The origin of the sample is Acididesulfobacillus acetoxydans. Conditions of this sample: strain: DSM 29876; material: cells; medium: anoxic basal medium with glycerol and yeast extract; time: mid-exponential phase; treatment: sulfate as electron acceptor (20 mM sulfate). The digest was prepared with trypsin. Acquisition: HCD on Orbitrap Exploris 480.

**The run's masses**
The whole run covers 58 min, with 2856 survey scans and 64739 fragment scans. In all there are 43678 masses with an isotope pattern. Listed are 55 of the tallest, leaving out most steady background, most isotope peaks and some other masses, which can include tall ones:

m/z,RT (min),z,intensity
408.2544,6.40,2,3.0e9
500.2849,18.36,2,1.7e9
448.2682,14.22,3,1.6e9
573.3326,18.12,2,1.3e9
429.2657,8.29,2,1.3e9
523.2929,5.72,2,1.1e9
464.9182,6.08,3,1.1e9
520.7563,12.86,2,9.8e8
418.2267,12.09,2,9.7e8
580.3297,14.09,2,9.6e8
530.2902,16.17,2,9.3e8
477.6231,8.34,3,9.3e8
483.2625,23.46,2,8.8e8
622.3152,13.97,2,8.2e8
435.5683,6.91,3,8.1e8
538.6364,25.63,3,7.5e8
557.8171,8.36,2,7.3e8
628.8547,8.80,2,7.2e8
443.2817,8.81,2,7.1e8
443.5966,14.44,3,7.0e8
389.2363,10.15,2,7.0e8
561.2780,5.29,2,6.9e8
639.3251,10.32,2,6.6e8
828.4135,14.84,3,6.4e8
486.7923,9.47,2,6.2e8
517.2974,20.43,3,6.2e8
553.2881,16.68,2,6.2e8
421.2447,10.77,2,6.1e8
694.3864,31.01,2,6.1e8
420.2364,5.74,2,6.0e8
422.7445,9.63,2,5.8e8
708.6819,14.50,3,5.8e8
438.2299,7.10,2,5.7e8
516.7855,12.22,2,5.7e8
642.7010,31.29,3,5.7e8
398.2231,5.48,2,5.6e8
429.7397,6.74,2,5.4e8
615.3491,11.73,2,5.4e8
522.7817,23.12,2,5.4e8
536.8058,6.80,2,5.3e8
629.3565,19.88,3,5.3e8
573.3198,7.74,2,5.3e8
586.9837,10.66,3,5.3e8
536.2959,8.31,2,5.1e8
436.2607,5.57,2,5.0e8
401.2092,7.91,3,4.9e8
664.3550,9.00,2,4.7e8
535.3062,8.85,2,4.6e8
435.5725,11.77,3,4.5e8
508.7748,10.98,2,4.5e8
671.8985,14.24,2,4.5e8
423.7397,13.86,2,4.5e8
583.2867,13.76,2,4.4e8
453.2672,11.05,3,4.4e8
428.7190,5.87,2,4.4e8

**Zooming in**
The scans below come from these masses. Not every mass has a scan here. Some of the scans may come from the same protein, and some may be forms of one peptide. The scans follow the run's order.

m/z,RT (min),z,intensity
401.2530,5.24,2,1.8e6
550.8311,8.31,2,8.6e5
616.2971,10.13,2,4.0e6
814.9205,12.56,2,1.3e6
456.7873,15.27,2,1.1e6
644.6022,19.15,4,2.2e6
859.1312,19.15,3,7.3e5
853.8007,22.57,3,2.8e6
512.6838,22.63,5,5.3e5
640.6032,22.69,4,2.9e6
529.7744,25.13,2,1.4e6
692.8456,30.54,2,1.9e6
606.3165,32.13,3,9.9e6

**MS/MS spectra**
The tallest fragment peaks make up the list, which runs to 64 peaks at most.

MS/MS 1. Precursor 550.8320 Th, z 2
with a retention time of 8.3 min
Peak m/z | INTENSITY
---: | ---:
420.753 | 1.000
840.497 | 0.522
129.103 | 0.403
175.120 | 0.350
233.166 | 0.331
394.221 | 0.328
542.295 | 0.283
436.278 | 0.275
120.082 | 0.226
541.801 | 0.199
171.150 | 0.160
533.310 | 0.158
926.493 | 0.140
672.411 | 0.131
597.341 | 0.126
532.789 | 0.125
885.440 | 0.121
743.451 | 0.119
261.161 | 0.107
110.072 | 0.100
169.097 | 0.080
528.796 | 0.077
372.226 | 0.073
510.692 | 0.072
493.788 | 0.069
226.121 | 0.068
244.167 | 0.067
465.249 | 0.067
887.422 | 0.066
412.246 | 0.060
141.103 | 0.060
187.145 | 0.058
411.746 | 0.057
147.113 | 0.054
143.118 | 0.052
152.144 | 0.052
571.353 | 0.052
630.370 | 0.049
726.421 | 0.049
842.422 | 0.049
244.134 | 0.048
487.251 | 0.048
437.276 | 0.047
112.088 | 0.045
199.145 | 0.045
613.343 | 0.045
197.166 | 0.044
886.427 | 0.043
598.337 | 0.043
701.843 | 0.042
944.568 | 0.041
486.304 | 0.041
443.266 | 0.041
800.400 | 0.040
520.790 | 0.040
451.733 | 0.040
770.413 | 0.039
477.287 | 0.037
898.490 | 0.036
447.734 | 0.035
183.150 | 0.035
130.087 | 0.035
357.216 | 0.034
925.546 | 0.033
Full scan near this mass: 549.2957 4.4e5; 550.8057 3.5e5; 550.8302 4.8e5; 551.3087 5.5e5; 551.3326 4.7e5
Peak annotations: {"y1": 147.11, "y2": 244.17, "y3": 372.23, "y4": 443.27, "y5": 571.35, "y6": 672.41, "y7": 743.45, "y8": 840.50, "y8++": 420.75, "b2": 261.16, "y1-H2O": 129.10, "y1-NH3": 130.09, "y7-NH3": 726.42, "y8-H2O++": 411.75, "y8-NH3++": 412.25, "a2": 233.17, "int PATKAQ": 597.34, "immonium F": 120.08}
Leading candidate: FLPATKAQPK
Confidence in the match: firm

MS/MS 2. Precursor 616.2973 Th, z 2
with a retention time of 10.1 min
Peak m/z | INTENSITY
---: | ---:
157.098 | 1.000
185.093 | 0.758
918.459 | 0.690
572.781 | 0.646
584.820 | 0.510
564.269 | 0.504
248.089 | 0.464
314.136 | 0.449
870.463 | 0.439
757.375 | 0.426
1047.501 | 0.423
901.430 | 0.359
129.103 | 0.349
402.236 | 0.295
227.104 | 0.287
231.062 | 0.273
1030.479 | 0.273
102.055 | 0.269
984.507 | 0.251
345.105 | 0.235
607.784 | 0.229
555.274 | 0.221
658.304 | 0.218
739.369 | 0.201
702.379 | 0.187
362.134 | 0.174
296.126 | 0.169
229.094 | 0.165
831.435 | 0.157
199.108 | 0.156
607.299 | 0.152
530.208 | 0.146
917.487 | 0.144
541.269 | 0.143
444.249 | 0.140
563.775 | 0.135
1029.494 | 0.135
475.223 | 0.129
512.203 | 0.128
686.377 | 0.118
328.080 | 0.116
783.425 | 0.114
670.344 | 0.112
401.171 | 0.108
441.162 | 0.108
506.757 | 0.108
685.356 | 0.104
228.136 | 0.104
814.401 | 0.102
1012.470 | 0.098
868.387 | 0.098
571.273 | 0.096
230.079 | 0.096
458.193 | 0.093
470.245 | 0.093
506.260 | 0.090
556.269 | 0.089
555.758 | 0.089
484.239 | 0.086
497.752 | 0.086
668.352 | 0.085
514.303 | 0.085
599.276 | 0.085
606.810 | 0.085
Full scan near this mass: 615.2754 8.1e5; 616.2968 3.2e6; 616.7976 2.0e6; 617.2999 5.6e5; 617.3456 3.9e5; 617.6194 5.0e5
Peak annotations: {"y2": 248.09, "y3": 362.13, "y4": 475.22, "y6": 702.38, "y7": 831.44, "y8": 918.46, "y9": 1047.50, "y10++": 572.78, "b2": 185.09, "b3": 314.14, "b4": 401.17, "b5": 530.21, "b6": 658.30, "b7": 757.38, "b8": 870.46, "b9": 984.51, "y2-H2O": 230.08, "y2-NH3": 231.06, "y3-NH3": 345.11, "y4-NH3": 458.19, "y5-H2O": 556.27, "y6-NH3": 685.36, "y7-NH3": 814.40, "y8-NH3": 901.43, "y9-H2O": 1029.49, "y9-NH3": 1030.48, "y10-H2O++": 563.78, "y10-NH3++": 564.27, "b3-H2O": 296.13, "b5-H2O": 512.20, "b7-H2O": 739.37, "b9-NH3++": 484.24, "b10-NH3++": 541.27, "a2": 157.10, "precursor-H2O++": 607.30, "precursor-NH3++": 607.78, "int PE-CO": 199.11, "int PE": 227.10, "int LN": 228.14, "int NN": 229.09, "int SEKV": 444.25, "int PESEK": 571.27, "int PESEKV": 670.34, "immonium E": 102.06}
Leading candidate: SPESEKVLNND
Confidence in the match: firm

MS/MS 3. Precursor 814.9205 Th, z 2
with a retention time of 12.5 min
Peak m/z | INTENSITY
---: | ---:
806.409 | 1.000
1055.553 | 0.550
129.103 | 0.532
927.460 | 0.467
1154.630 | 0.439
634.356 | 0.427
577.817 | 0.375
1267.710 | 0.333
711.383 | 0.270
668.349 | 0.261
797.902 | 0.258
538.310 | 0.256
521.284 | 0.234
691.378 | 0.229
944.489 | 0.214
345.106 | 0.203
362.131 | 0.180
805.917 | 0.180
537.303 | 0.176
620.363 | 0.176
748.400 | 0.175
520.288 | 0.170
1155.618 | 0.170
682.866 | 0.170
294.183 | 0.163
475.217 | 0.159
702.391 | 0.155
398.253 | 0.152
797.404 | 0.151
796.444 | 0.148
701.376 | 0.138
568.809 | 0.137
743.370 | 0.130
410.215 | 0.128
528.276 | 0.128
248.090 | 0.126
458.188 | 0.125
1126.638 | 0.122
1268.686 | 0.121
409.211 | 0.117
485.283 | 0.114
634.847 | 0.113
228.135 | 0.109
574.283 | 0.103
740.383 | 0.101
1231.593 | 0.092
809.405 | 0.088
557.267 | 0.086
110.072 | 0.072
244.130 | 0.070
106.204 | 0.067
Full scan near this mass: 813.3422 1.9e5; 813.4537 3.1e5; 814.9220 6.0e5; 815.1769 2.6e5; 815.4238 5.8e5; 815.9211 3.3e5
Compared with scan 2, this peptide measures about 397.25 Da heavier. The peaks in common include that scan's y2, y3, y4 and y6. Moved by the same mass: scan 2's b3 to 711.38 (b7 here), b5 to 927.46 (b9 here), b6 to 1055.55 (b10 here), b7 to 1154.63 (b11 here), b8 to 1267.71 (b12 here).
Peak annotations: {"y2": 248.09, "y3": 362.13, "y4": 475.22, "y5": 574.28, "y6": 702.39, "y11": 1231.59, "b4": 398.25, "b5": 485.28, "b7": 711.38, "b9": 927.46, "b10": 1055.55, "b10++": 528.28, "b11": 1154.63, "b11++": 577.82, "b12": 1267.71, "b12++": 634.36, "b13++": 691.38, "b14++": 748.40, "y3-NH3": 345.11, "y4-NH3": 458.19, "y5-NH3": 557.27, "b11-H2O++": 568.81, "b13-NH3++": 682.87, "precursor-H2O++": 805.92, "precursor-NH3++": 806.41, "int LN": 228.14}
Leading candidate: AGIRSPESEKVLNND
Confidence in the match: firm

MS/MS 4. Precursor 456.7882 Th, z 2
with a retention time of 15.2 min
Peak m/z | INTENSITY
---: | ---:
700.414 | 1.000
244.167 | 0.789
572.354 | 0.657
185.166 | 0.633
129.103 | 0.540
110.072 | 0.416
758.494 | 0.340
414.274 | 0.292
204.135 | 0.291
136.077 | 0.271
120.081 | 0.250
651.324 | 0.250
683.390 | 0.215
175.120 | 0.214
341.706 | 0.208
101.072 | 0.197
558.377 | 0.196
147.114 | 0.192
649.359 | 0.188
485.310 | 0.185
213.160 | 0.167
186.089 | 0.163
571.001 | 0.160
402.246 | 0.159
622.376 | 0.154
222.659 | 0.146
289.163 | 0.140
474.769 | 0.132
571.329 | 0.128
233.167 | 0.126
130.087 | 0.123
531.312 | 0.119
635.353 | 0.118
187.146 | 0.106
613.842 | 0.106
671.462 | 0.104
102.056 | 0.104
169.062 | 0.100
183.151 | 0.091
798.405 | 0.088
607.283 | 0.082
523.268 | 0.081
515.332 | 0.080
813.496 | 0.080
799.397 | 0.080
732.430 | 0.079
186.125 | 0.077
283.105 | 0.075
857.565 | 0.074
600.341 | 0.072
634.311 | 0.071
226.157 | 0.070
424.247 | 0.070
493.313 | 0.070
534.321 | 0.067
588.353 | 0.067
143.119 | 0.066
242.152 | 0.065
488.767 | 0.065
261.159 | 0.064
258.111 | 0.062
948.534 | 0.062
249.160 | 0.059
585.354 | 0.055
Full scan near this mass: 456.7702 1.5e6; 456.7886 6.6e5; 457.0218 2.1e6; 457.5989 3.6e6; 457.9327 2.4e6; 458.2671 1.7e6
Peak annotations: {"y1": 175.12, "y2": 289.16, "y3": 402.25, "y4": 515.33, "y5": 572.35, "y6": 700.41, "y7": 813.50, "b2": 213.16, "y6-NH3": 683.39, "b5-H2O": 493.31, "a2": 185.17, "immonium Q": 101.07}
Leading candidate: VIQGIINR
Confidence in the match: firm
Likely interfering peptide: GQAEGAVSIAAIKR, 3+, precursor 457.60. Ions: b2 186.09, y5 558.38, y6 671.46, y7 758.49, y8 857.57

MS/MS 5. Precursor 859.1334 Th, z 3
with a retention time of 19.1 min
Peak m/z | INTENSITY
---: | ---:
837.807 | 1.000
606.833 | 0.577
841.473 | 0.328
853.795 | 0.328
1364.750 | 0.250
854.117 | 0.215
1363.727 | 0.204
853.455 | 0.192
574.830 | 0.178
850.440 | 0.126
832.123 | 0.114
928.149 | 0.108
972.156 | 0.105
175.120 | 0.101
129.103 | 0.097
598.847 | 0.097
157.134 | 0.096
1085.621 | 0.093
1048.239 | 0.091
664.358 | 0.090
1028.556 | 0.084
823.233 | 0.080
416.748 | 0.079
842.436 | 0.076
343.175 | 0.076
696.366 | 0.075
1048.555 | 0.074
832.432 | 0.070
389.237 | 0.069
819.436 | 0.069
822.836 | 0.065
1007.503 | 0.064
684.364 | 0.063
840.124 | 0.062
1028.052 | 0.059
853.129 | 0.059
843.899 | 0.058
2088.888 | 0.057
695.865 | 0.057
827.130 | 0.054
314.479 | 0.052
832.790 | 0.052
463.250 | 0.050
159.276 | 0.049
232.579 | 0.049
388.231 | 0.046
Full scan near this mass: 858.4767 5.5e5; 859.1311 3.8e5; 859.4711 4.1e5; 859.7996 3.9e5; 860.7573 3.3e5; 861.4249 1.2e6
Peak annotations: {"y1": 175.12, "y7++": 416.75, "y11++": 606.83, "b3": 343.18, "b6": 684.36, "b12": 1363.73, "y11-CH4SO++": 574.83, "precursor-H2O+++": 853.13, "precursor-NH3+++": 853.46, "precursor-NH3+++ iso1": 853.80}
Leading candidate: ARDLVEKPLPEDAPPDRLAIM[+15.9949]GR
Confidence in the match: tentative

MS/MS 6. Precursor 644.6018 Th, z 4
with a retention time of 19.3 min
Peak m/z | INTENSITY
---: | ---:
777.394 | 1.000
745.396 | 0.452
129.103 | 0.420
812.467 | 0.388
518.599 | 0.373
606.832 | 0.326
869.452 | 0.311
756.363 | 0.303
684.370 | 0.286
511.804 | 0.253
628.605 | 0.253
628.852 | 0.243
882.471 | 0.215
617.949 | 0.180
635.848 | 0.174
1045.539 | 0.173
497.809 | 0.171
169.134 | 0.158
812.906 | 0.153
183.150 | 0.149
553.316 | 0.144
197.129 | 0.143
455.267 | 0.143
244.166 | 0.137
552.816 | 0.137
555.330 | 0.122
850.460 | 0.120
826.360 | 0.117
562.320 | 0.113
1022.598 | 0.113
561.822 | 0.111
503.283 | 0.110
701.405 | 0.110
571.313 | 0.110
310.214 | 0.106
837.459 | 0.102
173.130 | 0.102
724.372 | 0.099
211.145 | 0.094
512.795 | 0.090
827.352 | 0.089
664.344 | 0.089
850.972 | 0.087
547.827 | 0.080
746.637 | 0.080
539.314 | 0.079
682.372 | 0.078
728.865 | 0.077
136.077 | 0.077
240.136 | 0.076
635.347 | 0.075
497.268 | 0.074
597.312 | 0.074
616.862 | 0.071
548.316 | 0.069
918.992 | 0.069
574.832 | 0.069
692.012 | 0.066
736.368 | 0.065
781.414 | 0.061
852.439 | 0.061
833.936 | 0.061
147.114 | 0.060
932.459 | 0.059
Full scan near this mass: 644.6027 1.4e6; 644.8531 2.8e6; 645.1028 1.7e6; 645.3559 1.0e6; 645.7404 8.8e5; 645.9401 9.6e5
Peak annotations: {"y10++": 571.31, "y11++": 606.83, "y12++": 664.34, "y13++": 728.87, "y14++": 777.39, "y14+++": 518.60, "y15++": 833.94, "y16++": 882.47, "b5": 555.33, "b6": 684.37, "b7": 812.47, "b8++": 455.27, "b9": 1022.60, "b9++": 511.80, "b12++": 682.37, "y10-CH4SO++": 539.31, "y11-CH4SO++": 574.83, "y14-CH4SO++": 745.40, "y16-CH4SO++": 850.46, "int PDRLA": 553.32}
Leading candidate: ARDLVEKPLPEDAPPDRLAIM[+15.9949]GR
Confidence in the match: good

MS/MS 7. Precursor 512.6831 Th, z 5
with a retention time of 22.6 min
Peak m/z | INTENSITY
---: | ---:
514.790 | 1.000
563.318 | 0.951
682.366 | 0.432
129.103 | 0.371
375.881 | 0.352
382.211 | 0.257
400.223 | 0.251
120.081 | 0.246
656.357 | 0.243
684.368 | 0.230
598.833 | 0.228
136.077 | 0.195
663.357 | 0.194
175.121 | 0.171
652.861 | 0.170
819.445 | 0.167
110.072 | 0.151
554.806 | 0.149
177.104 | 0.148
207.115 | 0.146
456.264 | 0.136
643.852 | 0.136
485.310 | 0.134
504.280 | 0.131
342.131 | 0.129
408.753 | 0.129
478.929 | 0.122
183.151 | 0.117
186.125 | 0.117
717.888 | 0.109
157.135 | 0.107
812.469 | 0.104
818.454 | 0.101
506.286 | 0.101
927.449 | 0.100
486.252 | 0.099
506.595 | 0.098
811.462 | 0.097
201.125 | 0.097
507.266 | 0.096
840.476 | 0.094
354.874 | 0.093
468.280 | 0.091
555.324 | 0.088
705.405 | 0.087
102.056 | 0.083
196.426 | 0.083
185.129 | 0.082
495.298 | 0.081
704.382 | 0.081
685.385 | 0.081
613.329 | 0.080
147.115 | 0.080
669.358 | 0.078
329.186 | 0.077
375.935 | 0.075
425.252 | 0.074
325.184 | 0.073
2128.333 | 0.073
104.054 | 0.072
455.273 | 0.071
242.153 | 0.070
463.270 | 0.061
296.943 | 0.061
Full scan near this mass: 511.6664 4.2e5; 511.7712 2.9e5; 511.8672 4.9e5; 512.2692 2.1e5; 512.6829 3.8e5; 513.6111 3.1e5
Compared with scan 6, the neutral mass is about 16.00 Da lighter. The peaks in common include scan 6's b5, b6, b7, b8++ and b12++. Moved by the same mass, divided by the ion's charge: scan 6's y10++ to 563.32, y11++ to 598.83, y12++ to 656.36.
Peak annotations: {"y1": 175.12, "y7++": 408.75, "y9++": 514.79, "y10++": 563.32, "y10+++": 375.88, "y11++": 598.83, "y12++": 656.36, "b4": 456.26, "b5": 555.32, "b6": 684.37, "b7": 812.47, "b8++": 455.27, "b12++": 682.37, "b13++": 717.89, "b13+++": 478.93, "y9-NH3++": 506.29, "y10-NH3++": 554.81, "int LA-CO": 157.14, "int LA": 185.13, "int PED": 342.13, "immonium E": 102.06, "immonium M": 104.05}
Leading candidate: ARDLVEKPLPEDAPPDRLAIMGR
Confidence in the match: good

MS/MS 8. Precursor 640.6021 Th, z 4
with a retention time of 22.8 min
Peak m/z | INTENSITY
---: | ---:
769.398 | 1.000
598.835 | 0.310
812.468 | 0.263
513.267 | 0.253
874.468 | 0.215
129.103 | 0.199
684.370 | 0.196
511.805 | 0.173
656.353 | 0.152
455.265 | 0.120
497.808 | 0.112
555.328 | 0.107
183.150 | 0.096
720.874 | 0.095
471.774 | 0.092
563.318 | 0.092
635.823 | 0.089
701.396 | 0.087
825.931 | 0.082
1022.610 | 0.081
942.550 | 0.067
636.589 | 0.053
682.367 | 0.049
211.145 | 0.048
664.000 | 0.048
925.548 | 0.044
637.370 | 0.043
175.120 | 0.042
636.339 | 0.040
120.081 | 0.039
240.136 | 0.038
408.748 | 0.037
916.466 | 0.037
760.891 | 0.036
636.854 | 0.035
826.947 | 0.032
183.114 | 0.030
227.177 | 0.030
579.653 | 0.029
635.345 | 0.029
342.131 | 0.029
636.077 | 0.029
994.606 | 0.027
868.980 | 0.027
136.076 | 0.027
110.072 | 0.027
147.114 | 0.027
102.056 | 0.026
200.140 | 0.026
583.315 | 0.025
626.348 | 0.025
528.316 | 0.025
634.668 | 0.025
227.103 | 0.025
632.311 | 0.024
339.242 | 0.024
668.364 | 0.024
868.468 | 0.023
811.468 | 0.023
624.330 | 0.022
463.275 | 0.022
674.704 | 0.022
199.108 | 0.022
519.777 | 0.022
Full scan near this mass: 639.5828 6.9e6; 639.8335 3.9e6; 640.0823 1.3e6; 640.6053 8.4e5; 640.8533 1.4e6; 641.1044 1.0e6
The same neutral mass as scan 7, at another charge and at about the same time. Shared peaks include that scan's b7, b8++, b12++, y1, y7++, y10++, y11++ and y12++.
Peak annotations: {"y1": 175.12, "y7++": 408.75, "y10++": 563.32, "y11++": 598.84, "y12++": 656.35, "y13++": 720.87, "y14++": 769.40, "y14+++": 513.27, "y15++": 825.93, "y16++": 874.47, "y16+++": 583.32, "b5": 555.33, "b6": 684.37, "b7": 812.47, "b8++": 455.27, "b9": 1022.61, "b9++": 511.81, "b12++": 682.37, "y14-NH3++": 760.89, "a9": 994.61, "precursor-NH3++++": 636.34, "int PL-CO": 183.15, "int PE-CO": 199.11, "int PL": 211.15, "int PE": 227.10, "int KPL": 339.24, "int PED": 342.13, "immonium E": 102.06, "precursor-NH3++++ iso1": 636.59}
Leading candidate: ARDLVEKPLPEDAPPDRLAIMGR
Confidence in the match: firm

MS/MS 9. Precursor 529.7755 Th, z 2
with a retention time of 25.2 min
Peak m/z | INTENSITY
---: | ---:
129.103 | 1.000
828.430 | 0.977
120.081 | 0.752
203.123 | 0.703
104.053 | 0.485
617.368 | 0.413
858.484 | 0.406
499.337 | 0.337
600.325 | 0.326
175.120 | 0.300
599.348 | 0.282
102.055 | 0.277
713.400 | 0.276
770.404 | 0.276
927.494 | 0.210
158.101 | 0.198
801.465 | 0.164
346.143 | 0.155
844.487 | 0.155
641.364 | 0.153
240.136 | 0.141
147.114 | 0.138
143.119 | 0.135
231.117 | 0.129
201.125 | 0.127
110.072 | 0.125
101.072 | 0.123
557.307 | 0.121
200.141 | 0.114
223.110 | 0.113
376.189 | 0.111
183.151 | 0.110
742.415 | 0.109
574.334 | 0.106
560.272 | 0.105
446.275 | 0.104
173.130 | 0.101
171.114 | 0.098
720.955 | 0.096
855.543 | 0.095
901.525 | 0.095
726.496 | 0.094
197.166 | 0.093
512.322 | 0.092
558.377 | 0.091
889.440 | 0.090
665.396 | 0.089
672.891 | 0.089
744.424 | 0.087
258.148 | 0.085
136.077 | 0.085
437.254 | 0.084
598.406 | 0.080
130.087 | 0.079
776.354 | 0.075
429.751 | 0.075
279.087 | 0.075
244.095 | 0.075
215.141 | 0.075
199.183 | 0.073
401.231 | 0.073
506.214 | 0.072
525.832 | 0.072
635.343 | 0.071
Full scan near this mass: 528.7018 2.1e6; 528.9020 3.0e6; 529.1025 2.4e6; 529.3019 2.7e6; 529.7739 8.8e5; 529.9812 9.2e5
Peak annotations: {"y1": 175.12, "y3": 437.25, "y4": 600.33, "y5": 713.40, "y6": 828.43, "y7": 927.49, "b2": 231.12, "b3": 346.14, "a2": 203.12, "immonium M": 104.05, "immonium Y": 136.08}
Leading candidate: MVDIYYVR
Confidence in the match: firm
Likely interfering peptide: KIIFDIGGGIQNGKK, 3+, precursor 529.98. Ions: y1 147.11, y4 446.28, y5 574.33, b5 617.37, y8 801.47, y9 858.48, b9 901.53

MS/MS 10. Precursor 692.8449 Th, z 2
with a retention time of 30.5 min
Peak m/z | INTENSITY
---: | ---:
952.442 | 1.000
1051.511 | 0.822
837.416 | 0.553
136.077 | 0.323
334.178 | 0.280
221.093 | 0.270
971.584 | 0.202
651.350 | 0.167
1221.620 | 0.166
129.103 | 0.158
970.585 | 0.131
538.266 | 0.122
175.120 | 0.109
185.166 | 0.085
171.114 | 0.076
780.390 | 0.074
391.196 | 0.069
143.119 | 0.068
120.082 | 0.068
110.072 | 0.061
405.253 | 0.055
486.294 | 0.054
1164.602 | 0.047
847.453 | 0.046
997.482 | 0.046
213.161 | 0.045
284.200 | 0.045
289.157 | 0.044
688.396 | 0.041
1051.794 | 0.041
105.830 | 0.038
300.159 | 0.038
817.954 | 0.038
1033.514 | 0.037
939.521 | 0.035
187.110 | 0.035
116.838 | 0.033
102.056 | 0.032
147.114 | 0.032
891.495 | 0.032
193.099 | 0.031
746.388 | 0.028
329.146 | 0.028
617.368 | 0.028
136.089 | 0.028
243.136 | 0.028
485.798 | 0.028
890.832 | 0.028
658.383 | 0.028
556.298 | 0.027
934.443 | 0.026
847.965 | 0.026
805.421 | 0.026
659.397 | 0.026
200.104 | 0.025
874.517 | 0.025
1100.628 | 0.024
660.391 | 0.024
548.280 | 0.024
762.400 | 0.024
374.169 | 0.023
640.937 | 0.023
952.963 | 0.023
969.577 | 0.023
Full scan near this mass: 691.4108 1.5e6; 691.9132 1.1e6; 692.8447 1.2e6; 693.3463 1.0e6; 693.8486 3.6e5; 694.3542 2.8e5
Peak annotations: {"y1": 175.12, "y3": 391.20, "y4": 538.27, "y5": 651.35, "y6": 780.39, "y7": 837.42, "y8": 952.44, "y9": 1051.51, "y10": 1164.60, "y11": 1221.62, "b2": 221.09, "b3": 334.18, "b5": 548.28, "y3-NH3": 374.17, "a2": 193.10, "int GI-CO": 143.12, "int GI": 171.11, "int IV-CO": 185.17, "int IV": 213.16, "int EL": 243.14, "int GEL": 300.16, "immonium E": 102.06, "immonium F": 120.08, "immonium Y": 136.08}
Leading candidate: YGIVDGELFSER
Confidence in the match: firm

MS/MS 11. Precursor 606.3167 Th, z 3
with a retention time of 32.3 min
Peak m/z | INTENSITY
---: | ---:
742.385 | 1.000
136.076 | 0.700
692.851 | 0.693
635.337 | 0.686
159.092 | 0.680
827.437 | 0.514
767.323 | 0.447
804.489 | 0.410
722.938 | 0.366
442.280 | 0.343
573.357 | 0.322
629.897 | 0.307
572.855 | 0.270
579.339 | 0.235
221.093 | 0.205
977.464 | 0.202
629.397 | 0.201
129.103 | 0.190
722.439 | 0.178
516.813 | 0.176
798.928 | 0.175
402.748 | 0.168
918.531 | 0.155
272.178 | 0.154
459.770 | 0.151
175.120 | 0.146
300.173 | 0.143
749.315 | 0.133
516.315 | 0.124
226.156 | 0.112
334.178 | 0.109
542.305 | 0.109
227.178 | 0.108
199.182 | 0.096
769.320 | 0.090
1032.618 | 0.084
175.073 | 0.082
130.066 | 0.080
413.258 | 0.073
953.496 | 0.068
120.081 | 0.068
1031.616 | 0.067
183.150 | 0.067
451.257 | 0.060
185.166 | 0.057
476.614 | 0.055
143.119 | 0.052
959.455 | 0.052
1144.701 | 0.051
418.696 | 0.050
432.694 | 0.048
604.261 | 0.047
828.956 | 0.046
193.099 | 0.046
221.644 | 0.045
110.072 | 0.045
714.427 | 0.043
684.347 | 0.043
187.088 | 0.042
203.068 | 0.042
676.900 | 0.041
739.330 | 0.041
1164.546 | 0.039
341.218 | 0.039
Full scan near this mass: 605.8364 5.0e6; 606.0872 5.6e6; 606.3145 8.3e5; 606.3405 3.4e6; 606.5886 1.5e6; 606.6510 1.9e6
Compared with scan 10, this peptide measures about 432.25 Da heavier. Shared peaks include that scan's b2, b3 and y1.
Peak annotations: {"y1": 175.12, "y8++": 542.31, "y10++": 635.34, "y11++": 692.85, "y12++": 742.39, "y13++": 798.93, "y14++": 827.44, "b2": 221.09, "b3": 334.18, "y7-NH3": 953.50, "a2": 193.10, "immonium F": 120.08, "immonium Y": 136.08}
Leading candidate: YGIVDGELFSERLYR
Confidence in the match: firm
Likely interfering peptide: DSGEKSYPIWLLLNPKHPAVR, 4+, precursor 605.84. Ions: b2 203.07, y4 442.28, y5 579.34, b6 604.26, b7 767.32, y7 804.49, y8 918.53, b9 977.46, y9 1031.62, y10 1144.70

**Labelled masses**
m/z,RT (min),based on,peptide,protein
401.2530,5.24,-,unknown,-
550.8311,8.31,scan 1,FLPATKAQPK,UTP--glucose-1-phosphate uridylyltransferase (A0A8S0WVJ6)
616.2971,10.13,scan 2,SPESEKVLNND,Cation diffusion facilitator transporter (A0A8S0VX89)
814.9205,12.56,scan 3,AGIRSPESEKVLNND,Cation diffusion facilitator transporter (A0A8S0VX89)
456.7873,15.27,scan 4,VIQGIINR,Cation diffusion facilitator transporter (A0A8S0VX89)
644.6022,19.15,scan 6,ARDLVEKPLPEDAPPDRLAIM[+15.9949]GR,UTP--glucose-1-phosphate uridylyltransferase (A0A8S0WVJ6)
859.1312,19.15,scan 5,ARDLVEKPLPEDAPPDRLAIM[+15.9949]GR (uncertain),"UTP--glucose-1-phosphate uridylyltransferase (A0A8S0WVJ6), if the peptide is right"
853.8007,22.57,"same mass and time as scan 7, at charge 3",ARDLVEKPLPEDAPPDRLAIMGR,UTP--glucose-1-phosphate uridylyltransferase (A0A8S0WVJ6)
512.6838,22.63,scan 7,ARDLVEKPLPEDAPPDRLAIMGR,UTP--glucose-1-phosphate uridylyltransferase (A0A8S0WVJ6)
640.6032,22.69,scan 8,ARDLVEKPLPEDAPPDRLAIMGR,UTP--glucose-1-phosphate uridylyltransferase (A0A8S0WVJ6)
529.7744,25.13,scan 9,MVDIYYVR,UTP--glucose-1-phosphate uridylyltransferase (A0A8S0WVJ6)
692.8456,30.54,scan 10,YGIVDGELFSER,UTP--glucose-1-phosphate uridylyltransferase (A0A8S0WVJ6)
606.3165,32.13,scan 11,YGIVDGELFSERLYR,UTP--glucose-1-phosphate uridylyltransferase (A0A8S0WVJ6)

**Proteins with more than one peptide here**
- Scans 1, 6, 7, 8, 9, 10 and 11: 5 peptides of UTP--glucose-1-phosphate uridylyltransferase (DEACI_0267, A0A8S0WVJ6). These scans cover residues 18-27, 96-103 and 170-207 of its 295 residues. Scan 5 may belong here too.
- Scans 2, 3 and 4: 3 peptides of Cation diffusion facilitator transporter (DEACI_2370, A0A8S0VX89). These scans cover residues 212-219 and 314-328 of its 328 residues.